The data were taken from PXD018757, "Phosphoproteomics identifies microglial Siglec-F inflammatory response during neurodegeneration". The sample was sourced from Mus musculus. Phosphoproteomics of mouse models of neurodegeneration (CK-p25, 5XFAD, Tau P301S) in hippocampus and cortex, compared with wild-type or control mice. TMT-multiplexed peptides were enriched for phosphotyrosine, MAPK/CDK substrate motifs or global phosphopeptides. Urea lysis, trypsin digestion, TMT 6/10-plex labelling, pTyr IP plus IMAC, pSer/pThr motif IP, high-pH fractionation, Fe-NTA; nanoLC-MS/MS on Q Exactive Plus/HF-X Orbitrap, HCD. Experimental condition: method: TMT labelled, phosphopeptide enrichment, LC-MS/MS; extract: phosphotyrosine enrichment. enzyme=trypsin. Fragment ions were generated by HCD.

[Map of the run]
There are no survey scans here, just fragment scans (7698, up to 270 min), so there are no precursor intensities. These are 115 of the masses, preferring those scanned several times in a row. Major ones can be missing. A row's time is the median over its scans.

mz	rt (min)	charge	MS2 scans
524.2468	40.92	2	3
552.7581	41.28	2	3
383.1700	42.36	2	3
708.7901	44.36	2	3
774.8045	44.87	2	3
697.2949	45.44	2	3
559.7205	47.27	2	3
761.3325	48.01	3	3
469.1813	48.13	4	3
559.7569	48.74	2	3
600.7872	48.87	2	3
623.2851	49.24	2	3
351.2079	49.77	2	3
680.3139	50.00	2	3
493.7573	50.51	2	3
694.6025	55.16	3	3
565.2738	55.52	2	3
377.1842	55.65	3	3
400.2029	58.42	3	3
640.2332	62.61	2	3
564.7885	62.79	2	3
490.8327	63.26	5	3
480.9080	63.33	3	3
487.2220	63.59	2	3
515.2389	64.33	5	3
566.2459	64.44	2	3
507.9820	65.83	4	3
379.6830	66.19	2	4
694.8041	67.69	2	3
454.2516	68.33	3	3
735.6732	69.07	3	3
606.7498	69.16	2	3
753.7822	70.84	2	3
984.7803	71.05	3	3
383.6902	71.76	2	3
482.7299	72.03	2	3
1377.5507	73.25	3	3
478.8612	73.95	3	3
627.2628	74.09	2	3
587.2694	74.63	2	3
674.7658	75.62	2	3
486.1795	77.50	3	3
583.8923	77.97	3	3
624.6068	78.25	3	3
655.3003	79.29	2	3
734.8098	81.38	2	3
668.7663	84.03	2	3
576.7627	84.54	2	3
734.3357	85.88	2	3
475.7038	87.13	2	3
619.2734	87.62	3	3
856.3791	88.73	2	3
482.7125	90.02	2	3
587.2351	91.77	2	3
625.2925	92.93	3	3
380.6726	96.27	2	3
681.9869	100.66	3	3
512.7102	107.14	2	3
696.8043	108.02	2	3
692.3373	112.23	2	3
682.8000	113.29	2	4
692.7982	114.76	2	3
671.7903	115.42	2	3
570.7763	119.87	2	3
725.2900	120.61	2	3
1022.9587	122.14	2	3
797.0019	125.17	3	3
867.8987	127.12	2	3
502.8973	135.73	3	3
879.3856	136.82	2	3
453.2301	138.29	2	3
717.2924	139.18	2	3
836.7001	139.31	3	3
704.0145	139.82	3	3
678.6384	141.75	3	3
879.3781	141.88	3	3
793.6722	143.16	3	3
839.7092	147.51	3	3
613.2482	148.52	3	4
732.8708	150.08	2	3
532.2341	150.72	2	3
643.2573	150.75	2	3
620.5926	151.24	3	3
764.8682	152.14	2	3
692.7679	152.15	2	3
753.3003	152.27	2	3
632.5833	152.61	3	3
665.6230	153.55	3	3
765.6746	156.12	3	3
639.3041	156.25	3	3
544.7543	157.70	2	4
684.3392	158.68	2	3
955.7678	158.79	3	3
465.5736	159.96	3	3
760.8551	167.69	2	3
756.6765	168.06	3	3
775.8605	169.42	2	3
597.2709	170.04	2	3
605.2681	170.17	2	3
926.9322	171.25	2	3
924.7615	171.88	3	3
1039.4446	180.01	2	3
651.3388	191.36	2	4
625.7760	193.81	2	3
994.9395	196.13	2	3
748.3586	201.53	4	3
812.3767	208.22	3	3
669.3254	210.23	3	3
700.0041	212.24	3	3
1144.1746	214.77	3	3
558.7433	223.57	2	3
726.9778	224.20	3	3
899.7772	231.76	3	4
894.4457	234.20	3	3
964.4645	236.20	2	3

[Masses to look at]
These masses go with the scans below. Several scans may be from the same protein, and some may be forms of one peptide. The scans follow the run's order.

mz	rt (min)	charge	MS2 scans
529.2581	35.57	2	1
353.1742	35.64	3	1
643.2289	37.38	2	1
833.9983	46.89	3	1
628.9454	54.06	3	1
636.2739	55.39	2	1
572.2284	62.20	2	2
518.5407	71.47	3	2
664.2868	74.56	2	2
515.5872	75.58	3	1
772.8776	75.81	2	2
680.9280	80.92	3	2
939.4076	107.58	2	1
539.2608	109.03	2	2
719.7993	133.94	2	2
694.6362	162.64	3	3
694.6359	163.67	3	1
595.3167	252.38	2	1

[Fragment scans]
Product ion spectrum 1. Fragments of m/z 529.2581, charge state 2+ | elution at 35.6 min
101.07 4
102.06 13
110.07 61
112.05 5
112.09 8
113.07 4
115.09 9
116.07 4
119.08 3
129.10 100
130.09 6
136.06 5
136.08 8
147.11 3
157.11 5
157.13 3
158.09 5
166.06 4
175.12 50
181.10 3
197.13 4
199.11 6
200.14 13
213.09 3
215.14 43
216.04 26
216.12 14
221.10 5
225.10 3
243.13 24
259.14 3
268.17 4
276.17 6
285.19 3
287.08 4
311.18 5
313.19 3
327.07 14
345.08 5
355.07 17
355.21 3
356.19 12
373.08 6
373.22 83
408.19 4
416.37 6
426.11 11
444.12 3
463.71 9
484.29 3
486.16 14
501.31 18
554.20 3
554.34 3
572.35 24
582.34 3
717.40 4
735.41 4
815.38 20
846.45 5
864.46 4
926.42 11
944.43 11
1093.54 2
Leading candidate: IEY[Phospho]AKPTR, probability 99%
From: Heterogeneous nuclear ribonucleoprotein L (Hnrnpl, Q8R081)
Marked peaks: y1 = 175.12, y2 = 276.17, y3 = 373.22, y4 = 501.31, y5 = 572.35, y6 = 815.38, y6++ = 408.19, y7 = 944.43, b2 = 243.13, b3 = 486.16, y1-H2O = 157.11, y1-NH3 = 158.09, y2-NH3 = 259.14, y3-H2O = 355.21, y3-NH3 = 356.19, y4-NH3 = 484.29, y5-H2O = 554.34, y7-H2O = 926.42, y7-H2O++ = 463.71, a2 = 215.14, internal-PT-H2O = 181.10, internal-PT = 199.11, internal-AK = 200.14, internal-EY[Phospho]-CO = 345.08, internal-EY[Phospho]-H2O = 355.07, internal-EY[Phospho] = 373.08, internal-EY[Phospho]A-H2O = 426.11, internal-EY[Phospho]A = 444.12, imm E = 102.06, imm R-NH3 = 112.09, imm Y = 136.08, imm Y(ph) = 216.04

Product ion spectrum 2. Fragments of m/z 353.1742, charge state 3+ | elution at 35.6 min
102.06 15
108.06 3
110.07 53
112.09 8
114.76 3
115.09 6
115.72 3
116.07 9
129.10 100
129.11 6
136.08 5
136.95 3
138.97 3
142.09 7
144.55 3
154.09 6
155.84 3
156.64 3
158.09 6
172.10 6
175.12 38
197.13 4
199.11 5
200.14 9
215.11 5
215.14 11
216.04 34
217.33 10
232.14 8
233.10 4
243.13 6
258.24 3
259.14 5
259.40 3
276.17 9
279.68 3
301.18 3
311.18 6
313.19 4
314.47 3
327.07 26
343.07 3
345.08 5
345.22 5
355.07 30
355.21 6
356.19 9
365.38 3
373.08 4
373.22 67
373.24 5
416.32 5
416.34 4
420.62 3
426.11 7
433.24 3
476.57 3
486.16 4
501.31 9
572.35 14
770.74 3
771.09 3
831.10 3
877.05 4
The same neutral mass as scan 1, at another charge and at about the same time. Recurring here: that scan's b2, b3, y1, y2, y3, y4 and y5.
Leading candidate: IEY[Phospho]AKPTR, probability 99%
From: Heterogeneous nuclear ribonucleoprotein L (Hnrnpl, Q8R081)
Marked peaks: y1 = 175.12, y2 = 276.17, y3 = 373.22, y4 = 501.31, y5 = 572.35, b2 = 243.13, b3 = 486.16, y1-NH3 = 158.09, y2-NH3 = 259.14, y3-H2O = 355.21, y3-NH3 = 356.19, a2 = 215.14, imm E = 102.06, imm R-NH3 = 112.09, imm Y = 136.08, imm Y(ph) = 216.04

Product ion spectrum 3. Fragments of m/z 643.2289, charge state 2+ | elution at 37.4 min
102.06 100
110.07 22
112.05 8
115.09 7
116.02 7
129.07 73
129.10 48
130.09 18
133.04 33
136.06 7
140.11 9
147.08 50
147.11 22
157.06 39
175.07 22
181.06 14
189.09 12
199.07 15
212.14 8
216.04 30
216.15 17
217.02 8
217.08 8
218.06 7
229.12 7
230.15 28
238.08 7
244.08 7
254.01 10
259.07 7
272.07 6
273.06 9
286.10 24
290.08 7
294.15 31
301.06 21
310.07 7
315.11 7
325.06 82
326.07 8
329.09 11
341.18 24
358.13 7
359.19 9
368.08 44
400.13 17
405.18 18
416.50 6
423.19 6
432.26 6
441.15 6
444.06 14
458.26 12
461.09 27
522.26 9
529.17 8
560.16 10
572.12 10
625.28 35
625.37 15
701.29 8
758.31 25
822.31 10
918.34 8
Leading candidate: SSEC[Carbamidomethyl]GY[Phospho]VEM[Oxidation]K, probability 98%
From: Multiple epidermal growth factor-like domains protein 10 (Megf10, Q6DIB5)
Marked peaks: y1 = 147.11, y2 = 294.15, y3 = 423.19, y4 = 522.26, y6 = 822.31, b2 = 175.07, y1-H2O = 129.10, y1-NH3 = 130.09, y2-CH4SO = 230.15, y3-CH4SO = 359.19, y3-H2O = 405.18, y4-CH4SO = 458.26, y5-CH4SO = 701.29, y6-CH4SO = 758.31, y7-CH4SO = 918.34, b2-H2O = 157.06, b3-H2O = 286.10, a2 = 147.08, internal-GY[Phospho]V = 400.13, internal-C[Carbamidomethyl]GY[Phospho] = 461.09, internal-GY[Phospho]VE = 529.17, internal-C[Carbamidomethyl]GY[Phospho]V = 560.16, imm E = 102.06, imm C(cam) = 133.04, imm Y(ph) = 216.04

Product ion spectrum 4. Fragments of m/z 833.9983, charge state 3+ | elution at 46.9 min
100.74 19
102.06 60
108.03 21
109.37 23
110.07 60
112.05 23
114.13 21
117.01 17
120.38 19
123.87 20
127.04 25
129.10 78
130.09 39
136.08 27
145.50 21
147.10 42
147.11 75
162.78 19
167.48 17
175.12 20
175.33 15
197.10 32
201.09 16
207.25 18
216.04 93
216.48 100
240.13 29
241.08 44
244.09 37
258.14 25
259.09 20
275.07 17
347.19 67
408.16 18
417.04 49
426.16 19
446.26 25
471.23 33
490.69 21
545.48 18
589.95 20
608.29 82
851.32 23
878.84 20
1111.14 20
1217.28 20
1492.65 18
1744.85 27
Leading candidate: GRQEHY[Phospho]EEEEDEEDGAAVAEK, probability 90%
From: Golgi integral membrane protein 4 (Golim4, Q8BXA1)
Marked peaks: y1 = 147.11, y3 = 347.19, y4 = 446.26, b4 = 471.23, b5 = 608.29, b6 = 851.32, b6++ = 426.16, b7++ = 490.69, y1-H2O = 129.10, y1-NH3 = 130.09, y2-H2O = 258.14, b2-NH3 = 197.10, internal-DGA = 244.09, imm E = 102.06, imm H = 110.07, imm Y = 136.08, imm Y(ph) = 216.04

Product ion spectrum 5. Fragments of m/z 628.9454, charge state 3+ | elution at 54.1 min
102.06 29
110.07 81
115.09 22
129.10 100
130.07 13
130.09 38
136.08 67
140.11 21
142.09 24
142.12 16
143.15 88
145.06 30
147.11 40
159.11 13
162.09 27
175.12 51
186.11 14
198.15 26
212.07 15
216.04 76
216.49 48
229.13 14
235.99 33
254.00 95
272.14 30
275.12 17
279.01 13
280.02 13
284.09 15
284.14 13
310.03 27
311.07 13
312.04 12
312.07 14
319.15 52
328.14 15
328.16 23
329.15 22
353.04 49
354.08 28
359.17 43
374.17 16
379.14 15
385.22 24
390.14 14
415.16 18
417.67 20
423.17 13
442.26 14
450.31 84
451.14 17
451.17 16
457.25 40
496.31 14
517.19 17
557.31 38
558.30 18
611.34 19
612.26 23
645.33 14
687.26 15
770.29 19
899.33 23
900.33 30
Leading candidate: RDSPY[Phospho]AEINNSTPANR, probability 99%
From: Multiple epidermal growth factor-like domains protein 10 (Megf10, Q6DIB5)
Marked peaks: y1 = 175.12, y4 = 457.25, y4++ = 229.13, y5 = 558.30, y6 = 645.33, b2 = 272.14, b3 = 359.17, b6 = 770.29, b7 = 899.33, imm E = 102.06, imm Y = 136.08, imm Y(ph) = 216.04

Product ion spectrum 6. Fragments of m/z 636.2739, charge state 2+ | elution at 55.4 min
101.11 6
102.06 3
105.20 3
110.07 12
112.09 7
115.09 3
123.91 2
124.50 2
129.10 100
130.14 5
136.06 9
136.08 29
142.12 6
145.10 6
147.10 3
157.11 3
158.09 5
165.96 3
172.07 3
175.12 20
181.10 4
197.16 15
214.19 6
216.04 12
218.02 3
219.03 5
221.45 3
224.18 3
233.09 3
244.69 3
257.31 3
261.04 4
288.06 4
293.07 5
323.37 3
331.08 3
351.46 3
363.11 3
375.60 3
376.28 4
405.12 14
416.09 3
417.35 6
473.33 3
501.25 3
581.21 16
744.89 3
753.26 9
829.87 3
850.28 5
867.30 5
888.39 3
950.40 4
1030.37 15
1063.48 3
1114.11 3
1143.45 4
Leading candidate: KIYNGDY[Phospho]YR, probability 65%; else KIYNGDYY[Phospho]R, probability 30%
From: Tyrosine-protein kinase receptor UFO (Axl, Q00993)
Marked peaks (top candidate): y1 = 175.12, y3 = 581.21, y5 = 753.26, y6 = 867.30, y7 = 1030.37, y8 = 1143.45, y1-H2O = 157.11, y1-NH3 = 158.09, y6-NH3 = 850.28, b2-H2O = 224.18, a1 = 101.11, a2 = 214.19, internal-GDY[Phospho] = 416.09, imm R-NH3 = 112.09, imm Y = 136.08, imm Y(ph) = 216.04

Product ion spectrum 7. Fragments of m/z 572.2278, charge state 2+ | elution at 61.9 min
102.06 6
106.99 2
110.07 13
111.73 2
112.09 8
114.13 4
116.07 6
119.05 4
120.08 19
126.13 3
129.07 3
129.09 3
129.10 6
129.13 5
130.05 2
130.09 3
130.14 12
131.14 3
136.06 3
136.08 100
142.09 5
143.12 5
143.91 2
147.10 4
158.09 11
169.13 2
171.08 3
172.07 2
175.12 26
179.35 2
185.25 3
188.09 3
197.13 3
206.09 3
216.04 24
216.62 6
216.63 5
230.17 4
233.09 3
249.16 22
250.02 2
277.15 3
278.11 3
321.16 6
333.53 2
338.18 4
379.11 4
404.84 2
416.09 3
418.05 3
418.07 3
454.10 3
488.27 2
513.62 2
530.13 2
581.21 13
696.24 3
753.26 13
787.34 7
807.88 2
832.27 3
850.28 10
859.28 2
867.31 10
Leading candidate: IYNGDY[Phospho]YR, probability 98%
From: Tyrosine-protein kinase receptor UFO (Axl, Q00993)
Marked peaks: y1 = 175.12, y2 = 338.18, y3 = 581.21, y4 = 696.24, y5 = 753.26, y6 = 867.31, b2 = 277.15, y1-NH3 = 158.09, y2-NH3 = 321.16, y6-NH3 = 850.28, a2 = 249.16, internal-NG = 172.07, internal-YN = 278.11, internal-GDY[Phospho] = 416.09, internal-NGDY[Phospho] = 530.13, imm R-NH3 = 112.09, imm Y = 136.08, imm Y(ph) = 216.04

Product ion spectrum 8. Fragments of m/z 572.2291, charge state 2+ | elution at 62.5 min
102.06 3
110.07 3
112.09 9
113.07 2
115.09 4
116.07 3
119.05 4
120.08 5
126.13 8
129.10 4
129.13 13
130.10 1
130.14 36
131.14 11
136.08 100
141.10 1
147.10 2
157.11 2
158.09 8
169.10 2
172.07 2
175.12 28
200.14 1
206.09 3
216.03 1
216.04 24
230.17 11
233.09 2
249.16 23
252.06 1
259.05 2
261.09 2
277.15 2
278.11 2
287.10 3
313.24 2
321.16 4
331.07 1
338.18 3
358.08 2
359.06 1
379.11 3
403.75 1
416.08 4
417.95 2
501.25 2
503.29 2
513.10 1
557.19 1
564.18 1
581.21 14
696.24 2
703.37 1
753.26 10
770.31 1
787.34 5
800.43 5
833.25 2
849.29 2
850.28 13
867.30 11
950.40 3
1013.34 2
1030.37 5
Same precursor as scan 7. The peaks in common include that scan's b2, y1, y2, y3, y4, y5 and y6.
Leading candidate: IYNGDY[Phospho]YR, probability 98%
From: Tyrosine-protein kinase receptor UFO (Axl, Q00993)
Marked peaks: y1 = 175.12, y2 = 338.18, y3 = 581.21, y4 = 696.24, y5 = 753.26, y6 = 867.30, y7 = 1030.37, b2 = 277.15, y1-H2O = 157.11, y1-NH3 = 158.09, y2-NH3 = 321.16, y3-NH3 = 564.18, y6-H2O = 849.29, y6-NH3 = 850.28, y7-NH3 = 1013.34, a2 = 249.16, internal-NG = 172.07, internal-YN = 278.11, internal-NGD = 287.10, internal-DY[Phospho]-CO = 331.07, internal-DY[Phospho] = 359.06, internal-GDY[Phospho] = 416.08, imm R-NH3 = 112.09, imm Y = 136.08, imm Y(ph) = 216.04

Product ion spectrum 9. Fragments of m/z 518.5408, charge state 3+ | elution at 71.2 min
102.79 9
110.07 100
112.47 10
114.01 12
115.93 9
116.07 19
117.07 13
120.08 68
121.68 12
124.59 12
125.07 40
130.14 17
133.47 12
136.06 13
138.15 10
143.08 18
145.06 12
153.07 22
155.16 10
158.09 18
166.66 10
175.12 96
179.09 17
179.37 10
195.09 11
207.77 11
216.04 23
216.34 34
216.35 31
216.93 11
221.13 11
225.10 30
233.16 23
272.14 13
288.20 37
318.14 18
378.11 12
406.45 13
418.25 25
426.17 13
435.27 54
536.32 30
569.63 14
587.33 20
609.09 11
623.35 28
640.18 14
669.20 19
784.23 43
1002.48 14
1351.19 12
Leading candidate: SGSHGY[Phospho]DM[Oxidation]STFIR, probability 95%
From: Clathrin coat assembly protein AP180 (Snap91, Q61548)
Marked peaks: y1 = 175.12, y2 = 288.20, y3 = 435.27, y4 = 536.32, y5 = 623.35, b2 = 145.06, b5 = 426.17, b6 = 669.20, b7 = 784.23, y1-NH3 = 158.09, a2 = 117.07, internal-HG = 195.09, internal-SH = 225.10, imm H = 110.07, imm F = 120.08, imm Y(ph) = 216.04

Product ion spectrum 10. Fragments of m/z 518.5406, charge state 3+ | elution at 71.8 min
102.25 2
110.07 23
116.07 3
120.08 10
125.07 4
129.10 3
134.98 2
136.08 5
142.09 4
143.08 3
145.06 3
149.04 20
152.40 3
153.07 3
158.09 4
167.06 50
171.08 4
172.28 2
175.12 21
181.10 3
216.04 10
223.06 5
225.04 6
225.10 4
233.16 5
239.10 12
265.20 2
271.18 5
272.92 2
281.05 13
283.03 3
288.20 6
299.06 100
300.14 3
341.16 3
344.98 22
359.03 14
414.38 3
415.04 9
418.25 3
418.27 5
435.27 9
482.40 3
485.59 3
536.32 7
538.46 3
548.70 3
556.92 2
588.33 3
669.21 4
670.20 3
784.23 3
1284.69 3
The same precursor as scan 9. Recurring here: that scan's b2, b6, b7, y1, y2, y3 and y4.
Leading candidate: SGSHGY[Phospho]DM[Oxidation]STFIR, probability 90%; else SGS[Phospho]HGYDM[Oxidation]STFIR, probability 5%
From: Clathrin coat assembly protein AP180 (Snap91, Q61548)
Marked peaks (top candidate): y1 = 175.12, y2 = 288.20, y3 = 435.27, y4 = 536.32, b2 = 145.06, b6 = 669.21, b7 = 784.23, y1-NH3 = 158.09, y2-NH3 = 271.18, y3-NH3 = 418.25, imm H = 110.07, imm F = 120.08, imm Y = 136.08, imm Y(ph) = 216.04

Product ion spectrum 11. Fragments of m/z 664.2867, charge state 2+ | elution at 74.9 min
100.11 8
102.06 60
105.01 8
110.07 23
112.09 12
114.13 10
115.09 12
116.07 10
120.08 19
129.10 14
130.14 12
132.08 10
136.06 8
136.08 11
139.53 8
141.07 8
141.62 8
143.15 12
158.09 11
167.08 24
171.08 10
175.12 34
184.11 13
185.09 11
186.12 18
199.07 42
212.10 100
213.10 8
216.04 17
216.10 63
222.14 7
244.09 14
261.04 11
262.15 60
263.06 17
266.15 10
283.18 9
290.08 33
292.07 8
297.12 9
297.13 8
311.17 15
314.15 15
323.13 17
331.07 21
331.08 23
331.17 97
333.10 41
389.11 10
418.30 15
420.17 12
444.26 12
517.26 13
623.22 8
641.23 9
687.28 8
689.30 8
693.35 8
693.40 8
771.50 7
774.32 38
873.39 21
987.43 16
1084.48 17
Leading candidate: none found

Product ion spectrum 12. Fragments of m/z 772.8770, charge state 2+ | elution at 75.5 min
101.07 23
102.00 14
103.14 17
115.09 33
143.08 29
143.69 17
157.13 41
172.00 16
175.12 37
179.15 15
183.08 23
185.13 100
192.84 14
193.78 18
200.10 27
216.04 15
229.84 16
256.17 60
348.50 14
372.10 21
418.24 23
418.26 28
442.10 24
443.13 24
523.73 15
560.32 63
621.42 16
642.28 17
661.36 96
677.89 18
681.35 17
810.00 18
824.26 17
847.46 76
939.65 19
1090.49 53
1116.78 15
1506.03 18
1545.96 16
Leading candidate: IAAAQY[Phospho]SVTGSAVAR, probability 99%
From: Clathrin coat assembly protein AP180 (Snap91, Q61548)
Marked peaks: y1 = 175.12, y6 = 560.32, y7 = 661.36, y9 = 847.46, y10 = 1090.49, b2 = 185.13, b3 = 256.17, a2 = 157.13, internal-AA-CO = 115.09, internal-AA = 143.08, internal-AQ = 200.10, internal-QY[Phospho] = 372.10, internal-AQY[Phospho] = 443.13, imm Q = 101.07, imm Y(ph) = 216.04

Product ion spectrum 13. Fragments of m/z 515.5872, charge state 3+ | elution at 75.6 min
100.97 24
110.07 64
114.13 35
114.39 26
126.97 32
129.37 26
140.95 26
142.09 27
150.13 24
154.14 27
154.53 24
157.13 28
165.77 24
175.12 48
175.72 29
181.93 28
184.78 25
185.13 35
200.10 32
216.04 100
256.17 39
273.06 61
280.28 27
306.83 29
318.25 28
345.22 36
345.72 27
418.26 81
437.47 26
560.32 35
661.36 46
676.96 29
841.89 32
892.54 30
The same neutral mass as scan 12, at another charge and at about the same time. Recurring here: scan 12's b2, b3, y1, y6 and y7.
Leading candidate: IAAAQY[Phospho]SVTGSAVAR, probability 75%; else IAAAQYS[Phospho]VTGSAVAR, probability 15%
From: Clathrin coat assembly protein AP180 (Snap91, Q61548)
Marked peaks (top candidate): y1 = 175.12, y3 = 345.22, y6 = 560.32, y7 = 661.36, b2 = 185.13, b3 = 256.17, a2 = 157.13, imm Y(ph) = 216.04

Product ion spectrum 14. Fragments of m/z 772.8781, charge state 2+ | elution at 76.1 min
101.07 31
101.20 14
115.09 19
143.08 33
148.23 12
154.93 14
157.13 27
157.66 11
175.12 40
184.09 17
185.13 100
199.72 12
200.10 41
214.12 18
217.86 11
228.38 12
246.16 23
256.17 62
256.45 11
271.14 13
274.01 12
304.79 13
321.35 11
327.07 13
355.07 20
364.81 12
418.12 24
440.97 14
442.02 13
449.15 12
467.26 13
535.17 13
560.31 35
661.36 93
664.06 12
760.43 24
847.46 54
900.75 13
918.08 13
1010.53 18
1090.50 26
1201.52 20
Same precursor as scan 12. Shared peaks include that scan's b2, b3, y1, y6, y7, y9 and y10.
Leading candidate: IAAAQY[Phospho]SVTGSAVAR, probability 99%
From: Clathrin coat assembly protein AP180 (Snap91, Q61548)
Marked peaks: y1 = 175.12, y2 = 246.16, y6 = 560.31, y7 = 661.36, y8 = 760.43, y9 = 847.46, y10 = 1090.50, b2 = 185.13, b3 = 256.17, y11-NH3 = 1201.52, a2 = 157.13, internal-AA-CO = 115.09, internal-AA = 143.08, internal-AQ = 200.10, internal-AAA = 214.12, internal-AAQ = 271.14, imm Q = 101.07

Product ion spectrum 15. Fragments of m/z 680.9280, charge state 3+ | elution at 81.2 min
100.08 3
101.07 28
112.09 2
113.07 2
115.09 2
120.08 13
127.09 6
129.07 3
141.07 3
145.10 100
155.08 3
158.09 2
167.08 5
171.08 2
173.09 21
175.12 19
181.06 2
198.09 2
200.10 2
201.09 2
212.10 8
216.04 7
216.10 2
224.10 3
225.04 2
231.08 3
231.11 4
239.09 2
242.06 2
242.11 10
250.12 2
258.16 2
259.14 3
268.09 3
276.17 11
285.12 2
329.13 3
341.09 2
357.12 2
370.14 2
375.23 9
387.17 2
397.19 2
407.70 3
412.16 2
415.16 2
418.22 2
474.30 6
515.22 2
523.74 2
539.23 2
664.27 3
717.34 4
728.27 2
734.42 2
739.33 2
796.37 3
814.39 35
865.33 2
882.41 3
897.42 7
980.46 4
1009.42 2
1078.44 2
Leading candidate: no peptide assigned

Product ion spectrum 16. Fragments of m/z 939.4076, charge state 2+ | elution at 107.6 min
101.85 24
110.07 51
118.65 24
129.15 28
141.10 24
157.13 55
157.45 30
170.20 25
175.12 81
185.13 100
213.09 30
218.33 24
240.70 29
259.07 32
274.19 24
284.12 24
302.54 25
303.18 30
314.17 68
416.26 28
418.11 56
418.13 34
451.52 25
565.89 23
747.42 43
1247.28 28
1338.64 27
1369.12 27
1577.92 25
Leading candidate: LAEM[Oxidation]PADS[Phospho]GYPAYLGAR, probability 75%; else LAEM[Oxidation]PADSGY[Phospho]PAYLGAR, probability 15%
From: V-type proton ATPase catalytic subunit A (Atp6v1a, P50516)
Marked peaks (top candidate): y1 = 175.12, y3 = 303.18, y4 = 416.26, y7 = 747.42, b2 = 185.13, b3 = 314.17, a2 = 157.13, internal-PAD = 284.12

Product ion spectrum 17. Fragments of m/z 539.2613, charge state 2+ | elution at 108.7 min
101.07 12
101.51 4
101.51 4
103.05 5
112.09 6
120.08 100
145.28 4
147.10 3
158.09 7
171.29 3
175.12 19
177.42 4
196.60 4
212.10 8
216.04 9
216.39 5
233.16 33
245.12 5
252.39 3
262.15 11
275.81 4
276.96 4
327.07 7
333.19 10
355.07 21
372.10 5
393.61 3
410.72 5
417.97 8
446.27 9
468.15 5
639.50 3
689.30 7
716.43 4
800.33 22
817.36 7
Leading candidate: FIQY[Phospho]LASR, probability 99%
From: Clathrin coat assembly protein AP180 (Snap91, Q61548) (or a close relative)
Marked peaks: y1 = 175.12, y2 = 262.15, y3 = 333.19, y4 = 446.27, y5 = 689.30, y6 = 817.36, y1-NH3 = 158.09, y2-NH3 = 245.12, y6-NH3 = 800.33, a2 = 233.16, internal-QY[Phospho] = 372.10, imm Q = 101.07, imm R-NH3 = 112.09, imm F = 120.08, imm Y(ph) = 216.04

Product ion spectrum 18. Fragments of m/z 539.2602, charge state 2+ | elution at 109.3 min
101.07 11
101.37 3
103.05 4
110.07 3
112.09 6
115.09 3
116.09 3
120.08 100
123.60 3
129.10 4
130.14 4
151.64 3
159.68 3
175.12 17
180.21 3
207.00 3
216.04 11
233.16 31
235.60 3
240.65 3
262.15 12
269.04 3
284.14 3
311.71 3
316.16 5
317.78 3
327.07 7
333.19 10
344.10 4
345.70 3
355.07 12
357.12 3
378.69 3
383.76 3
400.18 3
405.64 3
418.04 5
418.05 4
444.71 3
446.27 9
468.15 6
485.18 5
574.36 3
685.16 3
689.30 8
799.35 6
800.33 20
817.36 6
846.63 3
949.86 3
Same precursor as scan 17. Recurring here: that scan's y1, y2, y3, y4, y5 and y6.
Leading candidate: FIQY[Phospho]LASR, probability 99%
From: Clathrin coat assembly protein AP180 (Snap91, Q61548) (or a close relative)
Marked peaks: y1 = 175.12, y2 = 262.15, y3 = 333.19, y4 = 446.27, y5 = 689.30, y6 = 817.36, y3-NH3 = 316.16, y6-NH3 = 800.33, y6-H2O++ = 400.18, b6-NH3 = 799.35, a2 = 233.16, internal-Y[Phospho]L = 357.12, internal-IQY[Phospho] = 485.18, imm Q = 101.07, imm R-NH3 = 112.09, imm F = 120.08, imm Y(ph) = 216.04

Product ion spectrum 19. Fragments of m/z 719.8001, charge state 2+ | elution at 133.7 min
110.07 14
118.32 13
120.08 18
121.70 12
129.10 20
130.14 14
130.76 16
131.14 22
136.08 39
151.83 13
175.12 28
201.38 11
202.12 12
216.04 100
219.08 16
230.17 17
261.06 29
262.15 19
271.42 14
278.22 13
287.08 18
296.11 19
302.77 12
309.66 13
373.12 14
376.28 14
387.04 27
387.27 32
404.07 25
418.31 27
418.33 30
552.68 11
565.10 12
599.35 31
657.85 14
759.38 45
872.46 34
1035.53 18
Leading candidate: Y[Phospho]C[Carbamidomethyl]YIC[Carbamidomethyl]PDIVR, probability 99%
From: Actin-related protein 3B (Actr3b, Q641P0)
Marked peaks: y1 = 175.12, y3 = 387.27, y5 = 599.35, y6 = 759.38, y7 = 872.46, y8 = 1035.53, b2 = 404.07, a1 = 216.04, internal-C[Carbamidomethyl]PD = 373.12, imm Y = 136.08

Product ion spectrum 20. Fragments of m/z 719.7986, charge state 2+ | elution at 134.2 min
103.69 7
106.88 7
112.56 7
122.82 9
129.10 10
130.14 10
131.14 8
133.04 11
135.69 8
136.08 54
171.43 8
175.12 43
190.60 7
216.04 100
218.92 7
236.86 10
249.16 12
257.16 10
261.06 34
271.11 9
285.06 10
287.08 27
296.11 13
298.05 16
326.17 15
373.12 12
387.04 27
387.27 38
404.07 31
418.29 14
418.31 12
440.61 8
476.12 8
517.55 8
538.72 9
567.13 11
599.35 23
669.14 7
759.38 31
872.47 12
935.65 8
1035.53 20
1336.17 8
The same precursor as scan 19. Recurring here: that scan's b2, y1, y3, y5, y6, y7 and y8.
Leading candidate: Y[Phospho]C[Carbamidomethyl]YIC[Carbamidomethyl]PDIVR, probability 99%
From: Actin-related protein 3B (Actr3b, Q641P0)
Marked peaks: y1 = 175.12, y3 = 387.27, y5 = 599.35, y6 = 759.38, y7 = 872.47, y8 = 1035.53, b2 = 404.07, b3 = 567.13, y2-NH3 = 257.16, a1 = 216.04, internal-PDI = 326.17, internal-C[Carbamidomethyl]PD = 373.12, imm C(cam) = 133.04, imm Y = 136.08

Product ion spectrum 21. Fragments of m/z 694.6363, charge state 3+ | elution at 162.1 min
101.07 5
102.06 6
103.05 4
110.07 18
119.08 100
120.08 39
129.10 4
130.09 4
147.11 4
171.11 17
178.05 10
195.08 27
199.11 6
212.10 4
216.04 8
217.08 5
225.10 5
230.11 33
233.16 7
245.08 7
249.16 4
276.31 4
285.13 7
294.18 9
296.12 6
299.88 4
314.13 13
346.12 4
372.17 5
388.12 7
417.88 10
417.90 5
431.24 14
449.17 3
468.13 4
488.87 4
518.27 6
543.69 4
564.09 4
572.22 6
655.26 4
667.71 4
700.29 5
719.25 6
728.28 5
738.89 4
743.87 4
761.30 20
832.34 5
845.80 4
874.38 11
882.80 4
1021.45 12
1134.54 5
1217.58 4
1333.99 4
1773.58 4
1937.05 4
Leading candidate: TQPTDEEM[Oxidation]LFIY[Phospho]SHFK, probability 99%
From: Acyl-CoA-binding protein (Dbi, P31786)
Marked peaks: y1 = 147.11, y2 = 294.18, y3 = 431.24, y4 = 518.27, y5 = 761.30, y6 = 874.38, y7 = 1021.45, y8 = 1134.54, b2 = 230.11, y1-H2O = 129.10, y1-NH3 = 130.09, y9-CH4SO = 1217.58, b2-H2O = 212.10, b6-NH3 = 655.26, internal-PTD-H2O = 296.12, internal-PTD = 314.13, internal-TDE = 346.12, internal-SHF = 372.17, internal-Y[Phospho]SH = 468.13, internal-PTDEE = 572.22, internal-PTDEEM[Oxidation] = 719.25, imm Q = 101.07, imm E = 102.06, imm H = 110.07, imm F = 120.08, imm Y(ph) = 216.04

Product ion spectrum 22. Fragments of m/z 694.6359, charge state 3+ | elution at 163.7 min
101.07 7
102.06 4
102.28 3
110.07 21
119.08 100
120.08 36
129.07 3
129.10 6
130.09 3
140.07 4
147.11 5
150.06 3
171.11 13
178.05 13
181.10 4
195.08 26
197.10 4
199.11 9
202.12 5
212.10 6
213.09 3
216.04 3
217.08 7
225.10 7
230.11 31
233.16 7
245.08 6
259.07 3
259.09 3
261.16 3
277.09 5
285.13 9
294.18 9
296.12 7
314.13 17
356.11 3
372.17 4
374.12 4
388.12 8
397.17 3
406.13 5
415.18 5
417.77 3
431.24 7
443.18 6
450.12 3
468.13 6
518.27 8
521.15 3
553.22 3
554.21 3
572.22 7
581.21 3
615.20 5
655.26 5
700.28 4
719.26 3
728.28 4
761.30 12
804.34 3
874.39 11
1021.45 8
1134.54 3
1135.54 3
The same precursor as scan 21, but 2 min later. The peaks in common include that scan's y1, y2, y3, y4, y5, y6, y7 and y8.
Leading candidate: TQPTDEEM[Oxidation]LFIY[Phospho]SHFK, probability 99%
From: Acyl-CoA-binding protein (Dbi, P31786)
Marked peaks: y1 = 147.11, y2 = 294.18, y3 = 431.24, y4 = 518.27, y5 = 761.30, y6 = 874.39, y7 = 1021.45, y8 = 1134.54, b2 = 230.11, y1-H2O = 129.10, y1-NH3 = 130.09, b2-H2O = 212.10, b2-NH3 = 213.09, b6-NH3 = 655.26, a2 = 202.12, internal-PTD-H2O = 296.12, internal-PTD = 314.13, internal-DEE-H2O = 356.11, internal-SHF = 372.17, internal-DEE = 374.12, internal-EEM[Oxidation]-H2O = 388.12, internal-EEM[Oxidation] = 406.13, internal-PTDE = 443.18, internal-Y[Phospho]SH-H2O = 450.12, internal-Y[Phospho]SH = 468.13, internal-DEEM[Oxidation] = 521.15, internal-PTDEE = 572.22, internal-IY[Phospho]SH = 581.21, internal-Y[Phospho]SHF = 615.20, internal-PTDEEM[Oxidation] = 719.26, imm Q = 101.07, imm E = 102.06, imm H = 110.07, imm F = 120.08, imm Y(ph) = 216.04, y8 isotope = 1135.54

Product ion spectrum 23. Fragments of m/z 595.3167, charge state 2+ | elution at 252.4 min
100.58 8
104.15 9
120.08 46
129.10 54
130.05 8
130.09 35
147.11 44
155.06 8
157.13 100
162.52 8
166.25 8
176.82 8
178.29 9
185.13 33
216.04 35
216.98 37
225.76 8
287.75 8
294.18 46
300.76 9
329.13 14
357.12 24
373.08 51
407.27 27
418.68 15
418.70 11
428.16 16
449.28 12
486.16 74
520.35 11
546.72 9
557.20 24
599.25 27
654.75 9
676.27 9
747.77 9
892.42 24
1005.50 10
Leading candidate: IAIY[Phospho]ELLFK, probability 99%
From: Small ribosomal subunit protein eS10 (Rps10, P63325)
Marked peaks: y1 = 147.11, y2 = 294.18, y3 = 407.27, y4 = 520.35, y6 = 892.42, y7 = 1005.50, b2 = 185.13, y1-H2O = 129.10, y1-NH3 = 130.09, a2 = 157.13, internal-IY[Phospho]-CO = 329.13, internal-IY[Phospho] = 357.12, internal-Y[Phospho]E = 373.08, internal-AIY[Phospho] = 428.16, internal-IY[Phospho]E = 486.16, internal-AIY[Phospho]E = 557.20, internal-IY[Phospho]EL = 599.25, imm F = 120.08, imm Y(ph) = 216.04

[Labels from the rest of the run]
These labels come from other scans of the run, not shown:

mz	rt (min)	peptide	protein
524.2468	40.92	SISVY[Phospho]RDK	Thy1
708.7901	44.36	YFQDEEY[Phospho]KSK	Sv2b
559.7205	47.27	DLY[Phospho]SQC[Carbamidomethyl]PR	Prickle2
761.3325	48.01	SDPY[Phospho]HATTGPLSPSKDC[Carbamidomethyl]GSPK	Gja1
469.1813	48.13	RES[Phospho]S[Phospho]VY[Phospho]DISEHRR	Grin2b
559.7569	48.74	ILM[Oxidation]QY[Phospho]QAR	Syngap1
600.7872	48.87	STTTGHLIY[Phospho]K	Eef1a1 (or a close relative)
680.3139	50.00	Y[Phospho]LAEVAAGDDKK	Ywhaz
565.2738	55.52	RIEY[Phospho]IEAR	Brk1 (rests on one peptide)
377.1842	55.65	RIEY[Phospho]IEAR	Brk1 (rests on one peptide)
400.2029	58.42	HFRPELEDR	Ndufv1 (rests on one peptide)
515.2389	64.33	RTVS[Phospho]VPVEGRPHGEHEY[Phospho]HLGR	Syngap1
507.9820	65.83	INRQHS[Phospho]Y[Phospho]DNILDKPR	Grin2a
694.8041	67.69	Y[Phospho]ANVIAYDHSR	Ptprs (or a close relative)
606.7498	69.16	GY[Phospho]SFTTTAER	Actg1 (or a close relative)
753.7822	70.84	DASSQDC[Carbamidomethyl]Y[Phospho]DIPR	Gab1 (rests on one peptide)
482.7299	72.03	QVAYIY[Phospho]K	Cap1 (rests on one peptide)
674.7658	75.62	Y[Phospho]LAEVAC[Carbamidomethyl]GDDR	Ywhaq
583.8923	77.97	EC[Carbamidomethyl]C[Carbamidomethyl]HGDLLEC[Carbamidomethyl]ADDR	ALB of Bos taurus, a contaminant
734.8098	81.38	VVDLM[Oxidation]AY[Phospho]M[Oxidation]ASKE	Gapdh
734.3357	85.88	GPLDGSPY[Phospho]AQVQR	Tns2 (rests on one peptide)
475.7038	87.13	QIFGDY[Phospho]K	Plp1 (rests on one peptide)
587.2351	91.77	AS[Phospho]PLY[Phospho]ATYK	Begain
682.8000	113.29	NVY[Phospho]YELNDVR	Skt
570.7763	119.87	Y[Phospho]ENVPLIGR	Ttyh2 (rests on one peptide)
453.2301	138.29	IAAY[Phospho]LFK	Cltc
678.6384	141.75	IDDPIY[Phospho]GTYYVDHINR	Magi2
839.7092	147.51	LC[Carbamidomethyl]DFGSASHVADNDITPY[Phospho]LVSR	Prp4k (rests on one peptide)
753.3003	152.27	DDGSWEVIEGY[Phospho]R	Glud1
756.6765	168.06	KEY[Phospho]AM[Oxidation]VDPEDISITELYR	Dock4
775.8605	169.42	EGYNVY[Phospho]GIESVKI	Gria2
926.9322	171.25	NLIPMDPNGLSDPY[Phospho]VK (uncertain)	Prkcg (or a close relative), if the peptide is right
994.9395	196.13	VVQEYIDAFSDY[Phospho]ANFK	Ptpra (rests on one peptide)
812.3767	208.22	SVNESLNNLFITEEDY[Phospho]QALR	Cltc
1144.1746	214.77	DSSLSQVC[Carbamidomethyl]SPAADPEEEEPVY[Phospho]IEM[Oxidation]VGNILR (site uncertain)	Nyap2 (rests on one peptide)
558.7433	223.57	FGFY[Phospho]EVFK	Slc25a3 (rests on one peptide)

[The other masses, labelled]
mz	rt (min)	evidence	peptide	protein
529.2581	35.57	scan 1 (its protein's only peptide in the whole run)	IEY[Phospho]AKPTR	Hnrnpl (rests on one peptide)
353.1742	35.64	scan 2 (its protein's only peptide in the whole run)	IEY[Phospho]AKPTR	Hnrnpl (rests on one peptide)
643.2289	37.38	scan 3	SSEC[Carbamidomethyl]GY[Phospho]VEM[Oxidation]K	Megf10
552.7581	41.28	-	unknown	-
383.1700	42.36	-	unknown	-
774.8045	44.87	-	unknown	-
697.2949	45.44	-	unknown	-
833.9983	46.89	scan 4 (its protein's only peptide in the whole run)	GRQEHY[Phospho]EEEEDEEDGAAVAEK	Golim4 (rests on one peptide)
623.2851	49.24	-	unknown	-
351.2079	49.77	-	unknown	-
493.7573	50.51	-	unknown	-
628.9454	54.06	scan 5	RDSPY[Phospho]AEINNSTPANR	Megf10
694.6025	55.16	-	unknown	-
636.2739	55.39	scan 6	KIYNGDY[Phospho]YR (site uncertain)	Axl
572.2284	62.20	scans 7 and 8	IYNGDY[Phospho]YR	Axl
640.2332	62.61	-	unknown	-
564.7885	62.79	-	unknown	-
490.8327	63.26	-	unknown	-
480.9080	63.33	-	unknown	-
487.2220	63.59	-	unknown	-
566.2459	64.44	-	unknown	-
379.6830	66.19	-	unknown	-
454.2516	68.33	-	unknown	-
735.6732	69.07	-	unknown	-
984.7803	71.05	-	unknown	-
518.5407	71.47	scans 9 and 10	SGSHGY[Phospho]DM[Oxidation]STFIR	Snap91
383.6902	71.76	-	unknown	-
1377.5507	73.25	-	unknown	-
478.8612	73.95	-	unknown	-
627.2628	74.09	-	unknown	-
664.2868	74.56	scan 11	unknown	-
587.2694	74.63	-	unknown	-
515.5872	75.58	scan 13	IAAAQY[Phospho]SVTGSAVAR (site uncertain)	Snap91
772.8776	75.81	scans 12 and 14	IAAAQY[Phospho]SVTGSAVAR	Snap91
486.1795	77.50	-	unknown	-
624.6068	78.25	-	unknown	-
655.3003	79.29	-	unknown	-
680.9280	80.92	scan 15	unknown	-
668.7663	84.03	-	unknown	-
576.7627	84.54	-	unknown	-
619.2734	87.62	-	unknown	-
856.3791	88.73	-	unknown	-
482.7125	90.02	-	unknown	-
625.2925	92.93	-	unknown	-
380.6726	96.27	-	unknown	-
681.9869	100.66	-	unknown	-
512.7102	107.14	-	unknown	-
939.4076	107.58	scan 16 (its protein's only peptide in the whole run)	LAEM[Oxidation]PADS[Phospho]GYPAYLGAR (site uncertain)	Atp6v1a (rests on one peptide)
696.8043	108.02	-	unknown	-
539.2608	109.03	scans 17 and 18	FIQY[Phospho]LASR	Snap91 (or a close relative)
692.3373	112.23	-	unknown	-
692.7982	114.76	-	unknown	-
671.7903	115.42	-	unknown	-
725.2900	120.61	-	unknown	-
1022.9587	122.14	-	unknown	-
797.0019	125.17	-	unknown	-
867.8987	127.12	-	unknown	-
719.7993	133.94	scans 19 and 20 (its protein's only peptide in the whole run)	Y[Phospho]C[Carbamidomethyl]YIC[Carbamidomethyl]PDIVR	Actr3b (rests on one peptide)
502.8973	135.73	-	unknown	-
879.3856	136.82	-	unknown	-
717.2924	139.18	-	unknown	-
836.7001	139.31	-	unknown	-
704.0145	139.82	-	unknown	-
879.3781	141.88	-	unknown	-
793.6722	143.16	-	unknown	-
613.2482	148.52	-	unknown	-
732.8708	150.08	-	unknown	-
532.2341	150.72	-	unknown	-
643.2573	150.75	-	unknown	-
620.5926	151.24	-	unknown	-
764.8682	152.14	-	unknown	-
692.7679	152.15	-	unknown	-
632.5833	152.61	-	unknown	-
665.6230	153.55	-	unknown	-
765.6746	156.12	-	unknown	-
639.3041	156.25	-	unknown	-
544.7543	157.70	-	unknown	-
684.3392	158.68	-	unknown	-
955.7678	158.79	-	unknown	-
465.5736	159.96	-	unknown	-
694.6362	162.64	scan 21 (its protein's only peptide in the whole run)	TQPTDEEM[Oxidation]LFIY[Phospho]SHFK	Dbi (rests on one peptide)
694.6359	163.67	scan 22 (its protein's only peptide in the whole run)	TQPTDEEM[Oxidation]LFIY[Phospho]SHFK	Dbi (rests on one peptide)
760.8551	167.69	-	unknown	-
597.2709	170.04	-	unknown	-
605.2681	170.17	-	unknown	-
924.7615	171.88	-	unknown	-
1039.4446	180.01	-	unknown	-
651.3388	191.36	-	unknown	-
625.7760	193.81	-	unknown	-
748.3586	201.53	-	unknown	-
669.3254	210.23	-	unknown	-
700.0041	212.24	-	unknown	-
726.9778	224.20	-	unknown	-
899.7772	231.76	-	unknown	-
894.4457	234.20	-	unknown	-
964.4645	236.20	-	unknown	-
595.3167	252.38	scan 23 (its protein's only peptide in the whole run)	IAIY[Phospho]ELLFK	Rps10 (rests on one peptide)

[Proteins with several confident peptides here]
- Scans 3 and 5: 2 peptides of Multiple epidermal growth factor-like domains protein 10 (Megf10, Q6DIB5). These scans cover residues 1043-1052 and 1057-1072 of its 1147 residues.
- Scans 6, 7 and 8: 2 peptides of Tyrosine-protein kinase receptor UFO (Axl, Q00993). These scans cover residues 690-698 of its 888 residues.
- Scans 9, 10, 12, 13, 14, 17 and 18: 3 peptides of Clathrin coat assembly protein AP180 (Snap91, Q61548). These scans cover residues 10-24, 93-100 and 113-125 of its 901 residues. 1 of the peptides could also come from a close relative.